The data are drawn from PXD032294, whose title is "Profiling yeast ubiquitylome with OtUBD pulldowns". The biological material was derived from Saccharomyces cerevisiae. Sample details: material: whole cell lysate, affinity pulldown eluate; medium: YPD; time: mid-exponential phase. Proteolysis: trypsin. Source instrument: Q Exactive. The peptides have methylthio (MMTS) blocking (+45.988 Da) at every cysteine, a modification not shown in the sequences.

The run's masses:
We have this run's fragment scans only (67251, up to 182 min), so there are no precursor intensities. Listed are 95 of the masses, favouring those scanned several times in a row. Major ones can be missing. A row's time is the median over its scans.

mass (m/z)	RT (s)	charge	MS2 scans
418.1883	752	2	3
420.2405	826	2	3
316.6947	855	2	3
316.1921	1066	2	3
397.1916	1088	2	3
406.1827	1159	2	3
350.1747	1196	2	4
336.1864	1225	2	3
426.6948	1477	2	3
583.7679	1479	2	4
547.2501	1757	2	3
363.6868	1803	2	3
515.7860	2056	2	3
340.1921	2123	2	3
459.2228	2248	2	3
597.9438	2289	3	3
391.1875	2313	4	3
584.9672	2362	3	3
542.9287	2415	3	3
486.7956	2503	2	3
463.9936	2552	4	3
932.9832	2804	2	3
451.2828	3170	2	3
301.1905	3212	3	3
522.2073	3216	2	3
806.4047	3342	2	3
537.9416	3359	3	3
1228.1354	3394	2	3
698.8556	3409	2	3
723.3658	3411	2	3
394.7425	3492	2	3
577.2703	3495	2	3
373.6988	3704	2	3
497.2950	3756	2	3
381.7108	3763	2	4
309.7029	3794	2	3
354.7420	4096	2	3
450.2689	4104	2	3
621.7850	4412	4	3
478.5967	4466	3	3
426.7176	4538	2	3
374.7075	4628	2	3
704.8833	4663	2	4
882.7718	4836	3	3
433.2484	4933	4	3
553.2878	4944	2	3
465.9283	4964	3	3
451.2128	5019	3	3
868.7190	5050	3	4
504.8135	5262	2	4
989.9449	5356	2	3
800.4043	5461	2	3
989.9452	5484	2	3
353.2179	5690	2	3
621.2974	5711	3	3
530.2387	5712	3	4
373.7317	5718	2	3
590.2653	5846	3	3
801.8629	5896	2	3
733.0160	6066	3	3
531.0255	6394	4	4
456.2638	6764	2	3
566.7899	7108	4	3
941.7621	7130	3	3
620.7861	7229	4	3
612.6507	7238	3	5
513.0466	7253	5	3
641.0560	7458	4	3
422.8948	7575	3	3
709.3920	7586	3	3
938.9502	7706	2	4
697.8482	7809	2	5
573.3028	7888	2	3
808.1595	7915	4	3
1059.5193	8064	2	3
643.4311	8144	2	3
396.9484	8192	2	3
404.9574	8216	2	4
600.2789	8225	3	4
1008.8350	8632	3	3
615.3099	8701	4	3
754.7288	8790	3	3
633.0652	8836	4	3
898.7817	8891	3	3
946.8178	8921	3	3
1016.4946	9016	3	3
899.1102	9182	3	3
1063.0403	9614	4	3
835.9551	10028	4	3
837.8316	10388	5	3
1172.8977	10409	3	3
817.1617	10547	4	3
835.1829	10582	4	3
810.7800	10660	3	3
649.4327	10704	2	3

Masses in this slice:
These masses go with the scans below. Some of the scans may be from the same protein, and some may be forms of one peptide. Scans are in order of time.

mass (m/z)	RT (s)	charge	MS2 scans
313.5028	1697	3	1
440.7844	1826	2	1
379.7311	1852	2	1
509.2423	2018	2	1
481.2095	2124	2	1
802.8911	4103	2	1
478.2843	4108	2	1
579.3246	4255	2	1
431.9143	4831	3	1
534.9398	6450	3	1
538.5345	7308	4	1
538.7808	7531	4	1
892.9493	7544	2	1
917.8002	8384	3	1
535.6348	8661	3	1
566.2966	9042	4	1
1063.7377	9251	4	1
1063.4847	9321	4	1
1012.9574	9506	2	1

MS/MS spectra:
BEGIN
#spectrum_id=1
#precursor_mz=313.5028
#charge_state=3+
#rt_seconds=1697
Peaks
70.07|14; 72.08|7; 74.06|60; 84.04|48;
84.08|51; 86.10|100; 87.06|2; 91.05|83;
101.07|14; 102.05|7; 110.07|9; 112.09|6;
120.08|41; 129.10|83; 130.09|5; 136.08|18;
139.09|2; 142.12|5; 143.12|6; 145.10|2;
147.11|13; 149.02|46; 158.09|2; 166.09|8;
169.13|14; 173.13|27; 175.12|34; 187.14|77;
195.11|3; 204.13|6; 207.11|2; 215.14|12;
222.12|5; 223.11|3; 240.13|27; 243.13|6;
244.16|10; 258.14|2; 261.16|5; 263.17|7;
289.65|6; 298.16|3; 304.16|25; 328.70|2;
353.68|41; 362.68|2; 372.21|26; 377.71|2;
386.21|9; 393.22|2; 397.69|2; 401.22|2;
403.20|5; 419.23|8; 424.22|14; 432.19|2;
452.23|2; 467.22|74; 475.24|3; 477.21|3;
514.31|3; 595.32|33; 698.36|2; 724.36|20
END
What each peak is: y1 +R (175.12), y2 +E (304.16), y3 +Y (467.22), y4 +K (595.32), y4++ (298.16), y5 +E (724.36), y5++ (362.68), y6++ +I (419.23), b2 +TI (215.14), y1-NH3 (158.09), y4-NH3++ (289.65), y5-H2O++ (353.68), a1 (74.06), a2 (187.14), int EK-H2O (240.13), int IE (243.13), int EK (258.14), imm(E-H2O) (84.04), imm(K-NH3) (84.08), imm(L/I) (86.10), imm(E) (102.05), imm(R-NH3) (112.09), imm(Y) (136.08)
Shortlist:
1. TIEKYER (99%)

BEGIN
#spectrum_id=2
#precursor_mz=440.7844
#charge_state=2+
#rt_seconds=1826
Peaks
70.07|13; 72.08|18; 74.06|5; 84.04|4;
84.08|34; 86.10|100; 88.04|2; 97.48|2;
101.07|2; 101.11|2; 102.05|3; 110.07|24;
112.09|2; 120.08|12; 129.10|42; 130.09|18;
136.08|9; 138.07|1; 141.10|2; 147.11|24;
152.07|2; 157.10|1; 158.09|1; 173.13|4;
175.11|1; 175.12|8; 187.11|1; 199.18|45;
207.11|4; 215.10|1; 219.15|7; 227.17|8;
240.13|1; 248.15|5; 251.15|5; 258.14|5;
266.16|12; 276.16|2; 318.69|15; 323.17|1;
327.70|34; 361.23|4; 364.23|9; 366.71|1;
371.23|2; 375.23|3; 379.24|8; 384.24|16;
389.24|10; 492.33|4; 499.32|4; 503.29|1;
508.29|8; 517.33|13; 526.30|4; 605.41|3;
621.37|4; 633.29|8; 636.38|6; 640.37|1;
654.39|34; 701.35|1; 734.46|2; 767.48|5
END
What each peak is: y1 +K (147.11), y2 +E (276.16), y3 +L (389.24), y4 +K (517.33), y5 +H (654.39), y5++ (327.70), y6 +L (767.48), y6++ (384.24), b2 +LL (227.17), b3 +H (364.23), b4 +K (492.33), b5 +L (605.41), b6 +E (734.46), y1-H2O (129.10), y1-NH3 (130.09), y2-H2O (258.14), y3-H2O (371.23), y4-H2O (499.32), y5-H2O (636.38), y5-H2O++ (318.69), y6-H2O++ (375.23), a2 (199.18), int LH (251.15), int HK (266.16), int LHK (379.24), int HKLE (508.29), imm(E-H2O) (84.04), imm(K-NH3) (84.08), imm(L/I) (86.10), imm(K) (101.11), imm(E) (102.05), imm(H) (110.07)
Shortlist:
1. LLHKLEK (99%)

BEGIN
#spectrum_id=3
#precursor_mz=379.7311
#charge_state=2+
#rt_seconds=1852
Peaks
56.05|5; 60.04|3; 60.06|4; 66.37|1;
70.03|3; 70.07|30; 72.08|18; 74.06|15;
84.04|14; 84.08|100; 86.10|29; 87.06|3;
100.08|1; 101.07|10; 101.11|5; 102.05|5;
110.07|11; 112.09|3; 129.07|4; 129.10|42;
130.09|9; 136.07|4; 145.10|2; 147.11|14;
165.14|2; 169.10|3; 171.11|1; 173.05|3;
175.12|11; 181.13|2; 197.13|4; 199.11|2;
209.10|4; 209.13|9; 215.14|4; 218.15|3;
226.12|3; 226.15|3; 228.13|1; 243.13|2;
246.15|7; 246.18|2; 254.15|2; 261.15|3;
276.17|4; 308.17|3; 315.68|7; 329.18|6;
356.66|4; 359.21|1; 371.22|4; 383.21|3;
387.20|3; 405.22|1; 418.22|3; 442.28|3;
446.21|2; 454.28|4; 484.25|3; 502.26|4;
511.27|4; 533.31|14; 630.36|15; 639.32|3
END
What each peak is: y1 +K (147.11), y2 +A (218.15), y5 +PAF (533.31), y6 +P (630.36), y6++ (315.68), b2 +KP (226.15), y1-H2O (129.10), y1-NH3 (130.09), b2-NH3 (209.13), a1 (101.11), prec-NH3++ (371.22), int PAFA (387.20), int PPAFA (484.25), imm(P) (70.07), imm(K-NH3) (84.08)
Shortlist:
1. KPPAFAK (95%)

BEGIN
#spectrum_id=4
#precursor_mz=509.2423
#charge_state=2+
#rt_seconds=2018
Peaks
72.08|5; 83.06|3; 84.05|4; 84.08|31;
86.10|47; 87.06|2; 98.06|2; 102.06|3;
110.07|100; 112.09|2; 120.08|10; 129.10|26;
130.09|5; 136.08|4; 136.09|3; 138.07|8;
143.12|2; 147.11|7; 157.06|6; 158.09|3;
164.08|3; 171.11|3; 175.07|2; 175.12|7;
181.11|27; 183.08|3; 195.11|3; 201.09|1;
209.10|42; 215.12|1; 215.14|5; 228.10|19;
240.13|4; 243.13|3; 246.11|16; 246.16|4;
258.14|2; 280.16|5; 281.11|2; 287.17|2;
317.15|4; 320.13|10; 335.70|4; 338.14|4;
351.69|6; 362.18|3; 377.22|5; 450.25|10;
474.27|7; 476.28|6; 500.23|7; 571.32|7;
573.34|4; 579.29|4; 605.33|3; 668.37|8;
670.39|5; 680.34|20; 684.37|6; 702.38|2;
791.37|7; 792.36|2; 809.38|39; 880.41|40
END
What each peak is: y1 +R (175.12), y4 +AFG (450.25), y5 +E (579.29), y6 +T (680.34), y7 +E (809.38), y8 +A (880.41), b2 +HA (209.10), b3 +E (338.14), y1-NH3 (158.09), y2-NH3 (215.12), y3-NH3 (362.18), y7-H2O (791.37), a2 (181.11), prec-H2O++ (500.23), int AE-H2O (183.08), int AE (201.09), imm(E-H2O) (84.05), imm(E) (102.06), imm(H) (110.07), imm(R-NH3) (112.09), imm(F) (120.08)
Shortlist:
1. HAETEAFGR (99%)

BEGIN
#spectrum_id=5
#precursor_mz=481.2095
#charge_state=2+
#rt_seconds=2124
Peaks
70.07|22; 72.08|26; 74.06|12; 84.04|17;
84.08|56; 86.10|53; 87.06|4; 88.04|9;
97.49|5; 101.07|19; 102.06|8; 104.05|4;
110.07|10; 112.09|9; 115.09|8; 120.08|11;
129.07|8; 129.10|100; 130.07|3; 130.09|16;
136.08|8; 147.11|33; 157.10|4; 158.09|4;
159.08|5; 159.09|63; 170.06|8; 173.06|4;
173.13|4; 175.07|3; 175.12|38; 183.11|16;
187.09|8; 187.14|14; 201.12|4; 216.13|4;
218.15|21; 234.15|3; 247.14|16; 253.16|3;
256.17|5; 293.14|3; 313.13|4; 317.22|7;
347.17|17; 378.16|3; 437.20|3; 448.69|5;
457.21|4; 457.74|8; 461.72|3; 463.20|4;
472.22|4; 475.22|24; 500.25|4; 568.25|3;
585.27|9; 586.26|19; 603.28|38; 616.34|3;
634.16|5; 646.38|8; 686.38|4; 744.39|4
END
What each peak is: y1 +R (175.12), y3 +GD (347.17), y4 +Q (475.22), y5 +Q (603.28), b2 +DG (173.06), y1-NH3 (158.09), y4-H2O (457.21), y5-H2O (585.27), y5-NH3 (586.26), y5-H2O++ (293.14), a1 (88.04), imm(Q-NH3) (84.04), imm(Q) (101.07), imm(R-NH3) (112.09), imm(W) (159.09)
Shortlist:
1. DGWQQGDR (90%)

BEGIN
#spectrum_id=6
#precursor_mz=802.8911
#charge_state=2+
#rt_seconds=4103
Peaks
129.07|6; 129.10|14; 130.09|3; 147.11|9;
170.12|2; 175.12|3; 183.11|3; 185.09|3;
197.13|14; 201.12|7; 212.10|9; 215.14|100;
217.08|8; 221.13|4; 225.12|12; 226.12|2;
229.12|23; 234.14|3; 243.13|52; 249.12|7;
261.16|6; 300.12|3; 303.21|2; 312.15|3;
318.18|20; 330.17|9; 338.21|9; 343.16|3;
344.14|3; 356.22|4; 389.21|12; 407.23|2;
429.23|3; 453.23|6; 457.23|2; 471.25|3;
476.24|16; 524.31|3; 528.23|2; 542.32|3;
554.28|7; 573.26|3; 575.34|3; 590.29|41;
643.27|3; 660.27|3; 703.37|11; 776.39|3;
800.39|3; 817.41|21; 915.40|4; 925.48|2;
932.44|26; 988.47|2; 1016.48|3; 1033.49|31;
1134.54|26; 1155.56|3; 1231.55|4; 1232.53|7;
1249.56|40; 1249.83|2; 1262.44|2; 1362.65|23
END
What each peak is: y1 +K (147.11), y2 +N (261.16), y3 +G (318.18), y4 +A (389.21), y5 +S (476.24), y6 +N (590.29), y7 +I (703.37), y8 +N (817.41), y9 +D (932.44), y10 +T (1033.49), y11 +T (1134.54), y12 +D (1249.56), y13 +L (1362.65), b2 +EI (243.13), b3 +L (356.22), b4 +D (471.25), y1-H2O (129.10), y1-NH3 (130.09), y6-NH3 (573.26), y8-NH3 (800.39), y12-H2O (1231.55), y12-NH3 (1232.53), b2-H2O (225.12), b3-H2O (338.21), b4-H2O (453.23), b5-H2O (554.28), a2 (215.14), int AG (129.07), int LD-CO (201.12), int DT (217.08), int LD (229.12), int LDT-H2O (312.15), int LDT (330.17), int DNI (343.16)
Shortlist:
1. EILDTTDNINSAGNK (99%)

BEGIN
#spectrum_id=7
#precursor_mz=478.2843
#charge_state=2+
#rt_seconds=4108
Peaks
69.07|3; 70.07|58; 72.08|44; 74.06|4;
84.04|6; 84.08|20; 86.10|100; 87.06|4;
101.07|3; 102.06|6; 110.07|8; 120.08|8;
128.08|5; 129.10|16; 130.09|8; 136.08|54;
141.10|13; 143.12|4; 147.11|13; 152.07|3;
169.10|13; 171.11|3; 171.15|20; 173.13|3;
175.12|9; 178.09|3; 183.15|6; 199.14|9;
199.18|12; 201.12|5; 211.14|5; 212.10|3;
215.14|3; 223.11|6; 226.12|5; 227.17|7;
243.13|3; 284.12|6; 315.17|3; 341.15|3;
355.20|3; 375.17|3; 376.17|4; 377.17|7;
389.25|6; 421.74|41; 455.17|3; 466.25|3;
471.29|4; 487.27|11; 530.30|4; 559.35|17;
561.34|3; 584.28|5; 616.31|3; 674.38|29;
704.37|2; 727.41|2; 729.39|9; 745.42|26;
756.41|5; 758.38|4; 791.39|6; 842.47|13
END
What each peak is: y1 +R (175.12), y3 +IT (389.25), y5 +GI (559.35), y6 +D (674.38), y7 +A (745.42), y8 +P (842.47), y8++ (421.74), b2 +IP (211.14), y7-H2O (727.41), a2 (183.15), int PA-CO (141.10), int GI-CO (143.12), int PA (169.10), int GI (171.11), int II-CO (199.18), int IT (215.14), int II (227.17), int PAD (284.12), int PADG (341.15), imm(P) (70.07), imm(T) (74.06), imm(L/I) (86.10)
Shortlist:
1. IPADGIITR (99%)

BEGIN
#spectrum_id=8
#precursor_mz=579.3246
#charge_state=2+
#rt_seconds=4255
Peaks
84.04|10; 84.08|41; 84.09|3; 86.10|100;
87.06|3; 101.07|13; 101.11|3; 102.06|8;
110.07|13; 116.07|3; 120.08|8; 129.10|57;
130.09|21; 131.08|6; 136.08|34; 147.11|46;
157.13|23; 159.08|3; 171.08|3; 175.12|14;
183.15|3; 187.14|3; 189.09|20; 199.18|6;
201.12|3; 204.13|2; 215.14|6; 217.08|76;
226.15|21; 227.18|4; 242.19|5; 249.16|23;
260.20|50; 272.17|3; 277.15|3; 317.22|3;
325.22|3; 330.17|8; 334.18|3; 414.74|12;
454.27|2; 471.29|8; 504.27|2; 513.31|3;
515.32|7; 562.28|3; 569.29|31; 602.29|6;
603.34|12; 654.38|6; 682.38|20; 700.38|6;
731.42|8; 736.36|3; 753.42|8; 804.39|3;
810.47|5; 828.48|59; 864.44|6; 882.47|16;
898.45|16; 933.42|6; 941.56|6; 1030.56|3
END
What each peak is: y1 +K (147.11), y2 +L (260.20), y4 +ED (504.27), y5 +V (603.34), y6 +K (731.42), y7 +P (828.48), y7++ (414.74), y8 +L (941.56), y8++ (471.29), b2 +SE (217.08), b3 +L (330.17), b6 +PKV (654.38), b8 +ED (898.45), y1-H2O (129.10), y1-NH3 (130.09), y2-H2O (242.19), y7-H2O (810.47), a2 (189.09), int PK (226.15), int PKV (325.22), int PKVE (454.27), int PKVED (569.29), int PKVEDL (682.38), imm(E-H2O) (84.04), imm(K-NH3) (84.08), imm(L/I) (86.10), imm(K) (101.11), imm(E) (102.06)
Shortlist:
1. SELPKVEDLK (99%)

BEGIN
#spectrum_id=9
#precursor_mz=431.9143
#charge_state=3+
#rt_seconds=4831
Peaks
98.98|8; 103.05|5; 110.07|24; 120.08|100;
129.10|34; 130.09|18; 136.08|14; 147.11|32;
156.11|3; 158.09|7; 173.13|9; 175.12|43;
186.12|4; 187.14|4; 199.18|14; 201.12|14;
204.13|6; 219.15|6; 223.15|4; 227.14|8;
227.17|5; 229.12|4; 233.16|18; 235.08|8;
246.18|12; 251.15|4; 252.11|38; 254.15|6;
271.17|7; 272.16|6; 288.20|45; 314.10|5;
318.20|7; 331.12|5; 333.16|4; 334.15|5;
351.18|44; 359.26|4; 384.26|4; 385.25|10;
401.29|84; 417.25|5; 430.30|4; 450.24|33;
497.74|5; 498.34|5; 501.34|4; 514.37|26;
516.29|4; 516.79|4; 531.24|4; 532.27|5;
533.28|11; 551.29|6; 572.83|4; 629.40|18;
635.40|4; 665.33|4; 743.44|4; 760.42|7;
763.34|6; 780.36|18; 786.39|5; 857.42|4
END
What each peak is: y1 +R (175.12), y2 +L (288.20), y3 +L (401.29), y4 +L (514.37), y5 +D (629.40), y6 +N (743.44), b2 +NH (252.11), b3 +V (351.18), b4 +V (450.24), b5 +T (551.29), b6 +N (665.33), b7 +D (780.36), y1-NH3 (158.09), y2-NH3 (271.17), y3-NH3 (384.26), b2-NH3 (235.08), b3-H2O (333.16), b3-NH3 (334.15), b5-H2O (533.28), b7-NH3 (763.34), int VT-CO (173.13), int LL-CO (199.18), int VT (201.12), int LL (227.17), int DL (229.12), int TND (331.12), imm(H) (110.07)
Shortlist:
1. NHVVTNDLLLR (99%)

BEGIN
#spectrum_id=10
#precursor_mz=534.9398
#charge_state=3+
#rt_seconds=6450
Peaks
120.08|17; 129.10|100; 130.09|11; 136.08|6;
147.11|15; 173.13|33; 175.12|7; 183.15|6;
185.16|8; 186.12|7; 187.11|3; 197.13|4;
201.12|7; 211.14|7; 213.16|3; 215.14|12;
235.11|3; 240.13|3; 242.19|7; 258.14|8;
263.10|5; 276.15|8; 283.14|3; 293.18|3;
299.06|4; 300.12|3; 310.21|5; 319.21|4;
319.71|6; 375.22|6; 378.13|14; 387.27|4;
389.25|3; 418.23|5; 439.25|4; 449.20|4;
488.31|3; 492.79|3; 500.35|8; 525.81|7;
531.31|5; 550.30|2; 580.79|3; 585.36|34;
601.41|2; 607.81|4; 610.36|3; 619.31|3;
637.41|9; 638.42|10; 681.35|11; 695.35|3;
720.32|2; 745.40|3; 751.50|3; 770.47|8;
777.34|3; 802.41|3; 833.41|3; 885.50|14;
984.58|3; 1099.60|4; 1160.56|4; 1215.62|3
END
What each peak is: y1 +K (147.11), y10 (1160.56), y10++ (580.79), b2 +SI (201.12), y1-H2O (129.10), y1-NH3 (130.09), y2-H2O (242.19), a2 (173.13)
Shortlist:
1. SIEISDDMHTLTIK (60%)

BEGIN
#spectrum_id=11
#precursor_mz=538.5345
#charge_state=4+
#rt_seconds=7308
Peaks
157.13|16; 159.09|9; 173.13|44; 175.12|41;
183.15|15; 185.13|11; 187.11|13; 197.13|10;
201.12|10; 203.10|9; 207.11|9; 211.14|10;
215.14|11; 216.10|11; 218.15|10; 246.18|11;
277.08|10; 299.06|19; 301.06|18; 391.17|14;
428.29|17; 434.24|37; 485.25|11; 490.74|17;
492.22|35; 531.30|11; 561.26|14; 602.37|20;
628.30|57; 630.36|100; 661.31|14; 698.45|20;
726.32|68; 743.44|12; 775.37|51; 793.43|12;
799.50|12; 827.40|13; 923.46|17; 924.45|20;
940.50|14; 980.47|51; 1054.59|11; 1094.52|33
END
What each peak is: y1 +R (175.12), y3 +YF (485.25), y7 (923.46), y8 +G (980.47), y8++ (490.74), y9 +N (1094.52), b4 (434.24), b5 +P (531.30), b6 +V (630.36), b7 +I (743.44), y17-NH3++ (924.45), a6 (602.37), int AGS (216.10)
Shortlist:
1. KTGFPVIAGSVNGPGHFYFR (90%)

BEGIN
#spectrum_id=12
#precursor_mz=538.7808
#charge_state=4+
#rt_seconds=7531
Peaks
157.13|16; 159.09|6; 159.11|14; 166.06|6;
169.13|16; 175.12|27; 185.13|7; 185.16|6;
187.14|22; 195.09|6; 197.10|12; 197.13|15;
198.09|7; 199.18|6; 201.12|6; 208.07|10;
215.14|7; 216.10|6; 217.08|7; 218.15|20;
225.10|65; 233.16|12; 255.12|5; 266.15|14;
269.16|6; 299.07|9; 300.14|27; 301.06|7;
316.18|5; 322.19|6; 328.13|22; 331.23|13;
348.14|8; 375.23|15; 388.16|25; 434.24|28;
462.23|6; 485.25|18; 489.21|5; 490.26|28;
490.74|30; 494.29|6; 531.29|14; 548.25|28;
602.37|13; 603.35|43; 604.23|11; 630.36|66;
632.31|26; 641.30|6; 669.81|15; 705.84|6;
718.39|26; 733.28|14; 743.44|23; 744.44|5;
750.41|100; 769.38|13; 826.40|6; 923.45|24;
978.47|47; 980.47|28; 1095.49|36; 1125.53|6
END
Compared with scan 11, this peptide measures about 0.99 Da heavier. The peaks in common include scan 11's b5, b6, b7, y1, y3, y7, y8 and y8++. Shifted by that mass: that scan's y9 to 1095.49.
What each peak is: y1 +R (175.12), y2 +F (322.19), y3 +Y (485.25), y4 +F (632.31), y5 +H (769.38), y6 +G (826.40), y7 +P (923.45), y7++ (462.23), y8 +G (980.47), y8++ (490.74), y9 +N(deam) (1095.49), y9++ (548.25), y11++ +SV (641.30), y12++ +G (669.81), b4 (434.24), b5 +P (531.29), b5++ (266.15), b6 +V (630.36), b7 +I (743.44), b3-H2O (269.16), a6 (602.37), int AGS-H2O (198.09), int AGS (216.10)
Shortlist:
1. KTGFPVIAGSVN(deam)GPGHFYFR (99%)

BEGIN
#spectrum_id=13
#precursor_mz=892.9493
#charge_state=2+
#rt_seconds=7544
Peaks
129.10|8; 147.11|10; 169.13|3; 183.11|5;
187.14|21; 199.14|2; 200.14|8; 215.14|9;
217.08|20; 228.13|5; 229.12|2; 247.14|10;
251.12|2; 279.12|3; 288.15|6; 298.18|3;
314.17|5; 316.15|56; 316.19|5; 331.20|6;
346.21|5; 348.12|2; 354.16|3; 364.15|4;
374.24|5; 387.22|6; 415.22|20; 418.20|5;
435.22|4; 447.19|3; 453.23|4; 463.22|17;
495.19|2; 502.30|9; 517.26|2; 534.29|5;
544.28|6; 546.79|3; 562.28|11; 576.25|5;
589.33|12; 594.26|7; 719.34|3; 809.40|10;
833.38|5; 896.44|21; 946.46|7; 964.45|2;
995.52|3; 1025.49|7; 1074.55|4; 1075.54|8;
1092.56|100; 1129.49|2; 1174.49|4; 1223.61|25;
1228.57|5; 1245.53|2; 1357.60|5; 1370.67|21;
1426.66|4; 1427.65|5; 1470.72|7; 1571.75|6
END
What each peak is: y1 +K (147.11), y3 +NL (374.24), y5 +GA (502.30), y6 +S (589.33), y8 +GY (809.40), y9 +S (896.44), y10 +V (995.52), y11 +P (1092.56), y11++ (546.79), y12 +M (1223.61), y13 +F (1370.67), b2 +TD (217.08), b3 +V (316.15), b4 +V (415.22), b5 +F (562.28), y1-H2O (129.10), y11-H2O (1074.55), y11-NH3 (1075.54), b5-H2O (544.28), a3 (288.15), a4 (387.22), a5 (534.29), int VV (199.14), int NL-CO (200.14), int NL (228.13), int VF (247.14), int FM-CO (251.12), int FM (279.12), int DVV (314.17), int VVF (346.21)
Shortlist:
1. TDVVFMPVSGYSGANLK (99%)

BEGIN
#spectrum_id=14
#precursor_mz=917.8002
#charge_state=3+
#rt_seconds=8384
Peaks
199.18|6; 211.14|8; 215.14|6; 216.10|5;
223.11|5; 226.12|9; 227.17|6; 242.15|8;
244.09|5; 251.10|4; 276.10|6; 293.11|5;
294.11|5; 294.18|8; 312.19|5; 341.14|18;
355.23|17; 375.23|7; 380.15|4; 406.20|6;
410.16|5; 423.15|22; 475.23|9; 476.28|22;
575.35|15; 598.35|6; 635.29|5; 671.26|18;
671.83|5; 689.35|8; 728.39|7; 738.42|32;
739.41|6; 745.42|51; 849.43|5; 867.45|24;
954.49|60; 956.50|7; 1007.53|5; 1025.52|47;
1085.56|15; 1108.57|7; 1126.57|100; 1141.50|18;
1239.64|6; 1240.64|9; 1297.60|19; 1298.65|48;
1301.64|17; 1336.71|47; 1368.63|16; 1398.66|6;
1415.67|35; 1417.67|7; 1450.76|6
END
What each peak is: y3 +SIR (375.23), y4 +T (476.28), y5 +V (575.35), y6 +Y (738.42), y7 +E (867.45), y8 +S (954.49), y9 +A (1025.52), y10 +T (1126.57), y11 +L (1239.64), y12 +P (1336.71), y13 +N (1450.76), b5 (598.35), b6 +F (745.42), b9 +PQD (1085.56), b11 +SE (1301.64), b12 +N (1415.67), y7-H2O (849.43), y9-H2O (1007.53), y10-H2O (1108.57), b6-NH3 (728.39), b12-NH3 (1398.66), int LL-CO (199.18), int PL (211.14), int LT (215.14), int NE-CO (216.10), int PQ (226.12), int LL (227.17), int NE (244.09), int EY (293.11), int PLT-H2O (294.18), int PLT (312.19), int PQD (341.14), int SEY (380.15), int PQDSEN (671.26), y11 iso1 (1240.64)
Shortlist:
1. KLLNEFPQDSENPLTASEYVTSIR (99%)

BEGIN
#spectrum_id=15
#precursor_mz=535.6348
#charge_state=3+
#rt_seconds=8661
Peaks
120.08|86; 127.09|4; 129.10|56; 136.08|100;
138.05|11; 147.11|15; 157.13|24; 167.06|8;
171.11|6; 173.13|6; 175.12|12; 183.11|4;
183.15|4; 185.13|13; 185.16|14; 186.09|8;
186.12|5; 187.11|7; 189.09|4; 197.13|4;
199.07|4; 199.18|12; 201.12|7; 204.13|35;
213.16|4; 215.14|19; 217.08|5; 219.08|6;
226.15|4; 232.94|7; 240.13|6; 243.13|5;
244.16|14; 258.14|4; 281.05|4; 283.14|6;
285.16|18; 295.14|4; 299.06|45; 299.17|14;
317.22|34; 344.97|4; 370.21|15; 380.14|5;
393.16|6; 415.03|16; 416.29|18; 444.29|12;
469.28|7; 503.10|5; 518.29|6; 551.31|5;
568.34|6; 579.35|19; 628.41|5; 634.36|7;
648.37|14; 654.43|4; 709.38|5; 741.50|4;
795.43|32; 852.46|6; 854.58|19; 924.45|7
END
What each peak is: y1 +K (147.11), y2 +G (204.13), y3 +L (317.22), y4 +V (416.29), y5 +Y (579.35), y7 +SE (795.43), b2 +AL (185.13), b3 +N (299.17), b4 +A (370.21), b5 +V (469.28), b6 +V (568.34), y1-H2O (129.10), y2-H2O (186.12), y2-NH3 (187.11), b6-NH3 (551.31), a2 (157.13), int AV (171.11), int VL-CO (185.16), int NA (186.09), int ES-CO (189.09), int ES-H2O (199.07), int VL (213.16), int LE-CO (215.14), int ES (217.08), int LE (243.13), int NAV (285.16), int SEY (380.14), imm(Y) (136.08)
Shortlist:
1. ALNAVVLESEYVLGK (99%)

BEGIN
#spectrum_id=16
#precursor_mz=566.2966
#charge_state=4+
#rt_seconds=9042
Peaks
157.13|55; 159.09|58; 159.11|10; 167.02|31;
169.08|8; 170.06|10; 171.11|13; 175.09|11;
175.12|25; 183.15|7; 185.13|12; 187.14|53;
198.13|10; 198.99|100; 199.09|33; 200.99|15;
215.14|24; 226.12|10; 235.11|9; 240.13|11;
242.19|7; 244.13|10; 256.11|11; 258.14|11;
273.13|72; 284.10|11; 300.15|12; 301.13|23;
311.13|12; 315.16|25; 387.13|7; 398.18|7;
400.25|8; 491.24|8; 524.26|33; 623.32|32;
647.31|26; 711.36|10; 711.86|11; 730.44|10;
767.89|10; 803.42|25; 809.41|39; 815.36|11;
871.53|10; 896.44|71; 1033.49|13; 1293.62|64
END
What each peak is: y1 +R (175.12), y3 +YW (524.26), y4 +V (623.32), y5 +W (809.41), y6 +S (896.44), y7 +H (1033.49), y9 +PY (1293.62), y9++ (647.31), y10++ +K (711.36), y11++ +L (767.89), y12++ +A (803.42), b2 +NW (301.13), b2-NH3 (284.10), a2 (273.13), int AL-CO (157.13), int LG (171.11), int AL (185.13), int GSV-H2O (226.12), int LGS-H2O (240.13), int LK (242.19), int GSV (244.13), int LGS (258.14), int GSVA (315.16), int PYH (398.18), imm(W) (159.09), y10++ iso1 (711.86)
Shortlist:
1. NWLGSVALKPYHSWVYWR (99%)

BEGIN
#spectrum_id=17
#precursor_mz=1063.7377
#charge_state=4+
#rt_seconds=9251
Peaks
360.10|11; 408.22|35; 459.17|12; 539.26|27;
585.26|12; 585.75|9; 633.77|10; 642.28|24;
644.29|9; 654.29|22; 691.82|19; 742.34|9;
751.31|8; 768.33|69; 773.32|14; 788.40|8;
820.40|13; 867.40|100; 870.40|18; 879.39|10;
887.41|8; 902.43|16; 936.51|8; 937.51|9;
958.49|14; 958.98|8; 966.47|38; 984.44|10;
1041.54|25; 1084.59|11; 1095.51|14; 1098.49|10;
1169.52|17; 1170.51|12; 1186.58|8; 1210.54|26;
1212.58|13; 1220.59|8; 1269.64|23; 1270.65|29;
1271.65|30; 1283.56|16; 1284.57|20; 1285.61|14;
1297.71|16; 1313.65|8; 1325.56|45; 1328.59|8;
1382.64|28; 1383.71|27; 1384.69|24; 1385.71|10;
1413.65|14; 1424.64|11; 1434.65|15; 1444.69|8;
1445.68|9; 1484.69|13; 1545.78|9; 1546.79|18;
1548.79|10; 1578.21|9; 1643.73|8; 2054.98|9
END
What each peak is: y4 (408.22), y5 +M (539.26), y6 +D (654.29), y7 +N (768.33), y8 +V (867.40), y9 +V (966.47), y10 +E (1095.51), y11 +D (1210.54), y12 +D (1325.56), y13 +V (1424.64), y26++ (1434.65), b8 (870.40), b9 +N (984.44), b10 +N (1098.49), b11 +A (1169.52), b11++ (585.26), b12 +N (1283.56), b12++ (642.28), b13++ +V (691.82), b14++ +T (742.34), b26++ (1413.65), b29++ +VDD (1578.21), y7-NH3 (751.31), b12-NH3++ (633.77), int DDE (360.10), int EVDD (459.17), b12 iso1 (1284.57)
Shortlist:
1. ISESTHNTNNANVTSADALIKEQEEEVDDEVVNDMFGGK at M+2 (90%)

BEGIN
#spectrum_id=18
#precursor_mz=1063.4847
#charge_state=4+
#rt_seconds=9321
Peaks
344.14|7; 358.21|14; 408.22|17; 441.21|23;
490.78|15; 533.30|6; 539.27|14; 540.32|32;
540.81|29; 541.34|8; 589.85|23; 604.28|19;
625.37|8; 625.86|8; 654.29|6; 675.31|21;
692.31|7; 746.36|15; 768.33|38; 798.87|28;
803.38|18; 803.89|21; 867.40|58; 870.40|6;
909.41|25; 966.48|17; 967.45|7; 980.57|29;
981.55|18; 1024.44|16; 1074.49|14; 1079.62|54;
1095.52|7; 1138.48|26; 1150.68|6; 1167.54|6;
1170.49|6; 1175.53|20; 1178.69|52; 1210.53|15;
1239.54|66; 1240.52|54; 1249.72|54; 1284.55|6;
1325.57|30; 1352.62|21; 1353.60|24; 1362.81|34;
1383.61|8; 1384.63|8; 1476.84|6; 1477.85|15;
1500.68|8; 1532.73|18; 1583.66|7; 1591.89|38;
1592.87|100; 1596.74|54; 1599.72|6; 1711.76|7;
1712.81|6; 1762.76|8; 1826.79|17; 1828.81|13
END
What each peak is: y4 (408.22), y5 +M (539.27), y6 +D (654.29), y7 +N (768.33), y8 +V (867.40), y9 +V (966.48), y10 +E (1095.52), y11 +D (1210.53), y12 +D (1325.57), b8 (870.40), b11 +NN(deam)A (1170.49), b12 +N (1284.55), b13 +V (1383.61), b13++ (692.31), b18 (1828.81), b13 iso1 (1384.63)
Shortlist:
1. ISESTHNTNN(deam)ANVTSADALIKEQEEEVDDEVVNDMFGGK (40%)
2. ISESTHNTN(deam)NANVTSADALIKEQEEEVDDEVVNDMFGGK (30%)
3. ISESTHNTNNAN(deam)VTSADALIKEQEEEVDDEVVNDMFGGK (10%)
4. ISESTHN(deam)TNNANVTSADALIKEQEEEVDDEVVNDMFGGK (5%)

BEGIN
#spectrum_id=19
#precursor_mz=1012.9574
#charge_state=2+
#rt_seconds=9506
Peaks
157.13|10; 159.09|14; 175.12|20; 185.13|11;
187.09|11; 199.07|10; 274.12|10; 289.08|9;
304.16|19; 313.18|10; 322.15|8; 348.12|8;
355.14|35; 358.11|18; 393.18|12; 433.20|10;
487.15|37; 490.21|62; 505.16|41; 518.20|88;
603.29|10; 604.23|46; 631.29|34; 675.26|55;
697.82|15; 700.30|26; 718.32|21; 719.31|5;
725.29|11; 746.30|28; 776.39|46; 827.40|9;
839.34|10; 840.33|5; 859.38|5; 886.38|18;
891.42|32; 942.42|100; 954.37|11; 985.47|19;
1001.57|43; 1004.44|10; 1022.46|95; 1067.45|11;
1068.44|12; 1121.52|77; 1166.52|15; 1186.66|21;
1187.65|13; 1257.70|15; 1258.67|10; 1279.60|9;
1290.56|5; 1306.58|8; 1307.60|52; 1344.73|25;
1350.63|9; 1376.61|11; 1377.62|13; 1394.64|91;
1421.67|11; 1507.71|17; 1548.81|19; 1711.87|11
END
What each peak is: y1 +R (175.12), y2 +E (304.16), y3 +E (433.20), y6 +TNK (776.39), y7 +D (891.42), y8 +M (1022.46), y9 +V (1121.52), y10 +W (1307.60), y11 +S (1394.64), y11++ (697.82), y12 +L (1507.71), b3 +(pyro)-QGW (355.14), b4 +Y (518.20), b5 +L (631.29), b6 +S (718.32), y10-NH3 (1290.56), y11-H2O (1376.61), y11-NH3 (1377.62), b6-H2O (700.30), b7-H2O (886.38), a4 (490.21), a5 (603.29), prec-NH3++ (1004.44), int SW (274.12), int MDT (348.12), imm(W) (159.09)
Shortlist:
1. (pyro)-QGWYLSWVMDTNKEER (99%)

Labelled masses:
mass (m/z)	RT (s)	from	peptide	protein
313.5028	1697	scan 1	TIEKYER	SUP35
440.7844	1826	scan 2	LLHKLEK	SUP35
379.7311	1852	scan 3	KPPAFAK	SUP35
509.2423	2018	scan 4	HAETEAFGR	ANP1
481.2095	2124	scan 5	DGWQQGDR	ANP1
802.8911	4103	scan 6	EILDTTDNINSAGNK	VTC5
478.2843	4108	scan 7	IPADGIITR	CCC2
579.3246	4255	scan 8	SELPKVEDLK	SUP35
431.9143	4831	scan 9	NHVVTNDLLLR	VTC5
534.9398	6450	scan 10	SIEISDDMHTLTIK (uncertain)	CCC2, if the peptide is right
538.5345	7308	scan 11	KTGFPVIAGSVNGPGHFYFR	CCC2
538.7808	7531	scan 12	KTGFPVIAGSVN(deam)GPGHFYFR	CCC2
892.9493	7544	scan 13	TDVVFMPVSGYSGANLK	SUP35
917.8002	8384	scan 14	KLLNEFPQDSENPLTASEYVTSIR	VTC5
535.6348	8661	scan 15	ALNAVVLESEYVLGK	CCC2
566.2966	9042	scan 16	NWLGSVALKPYHSWVYWR	ANP1
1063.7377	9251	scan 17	ISESTHNTNNANVTSADALIKEQEEEVDDEVVNDMFGGK at M+2	SUP35
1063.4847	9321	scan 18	ISESTHNTNN(deam)ANVTSADALIKEQEEEVDDEVVNDMFGGK (site uncertain)	SUP35
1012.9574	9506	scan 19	(pyro)-QGWYLSWVMDTNKEER	SUP35

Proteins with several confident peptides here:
- Scans 1, 2, 3, 8, 13, 17, 18 and 19: 7 peptides of Eukaryotic peptide chain release factor GTP-binding subunit (SUP35, P05453). These scans cover residues 210-258, 291-297, 305-320, 440-456, 617-623 and 631-637 of its 685 residues.
- Scans 4, 5 and 16: 3 peptides of Mannan polymerase II complex ANP1 subunit (ANP1, P32629). These scans cover residues 75-82, 186-203 and 327-335 of its 500 residues.
- Scans 6, 9 and 14: 3 peptides of Vacuole transporter chaperone complex subunit 5 (VTC5, P38966). These scans cover residues 139-162, 306-320 and 404-414 of its 869 residues.
- Scans 7, 11, 12 and 15: 3 peptides of Copper-transporting ATPase (CCC2, P38995). These scans cover residues 445-453, 473-492 and 688-702 of its 1004 residues. Scan 10 may belong here too.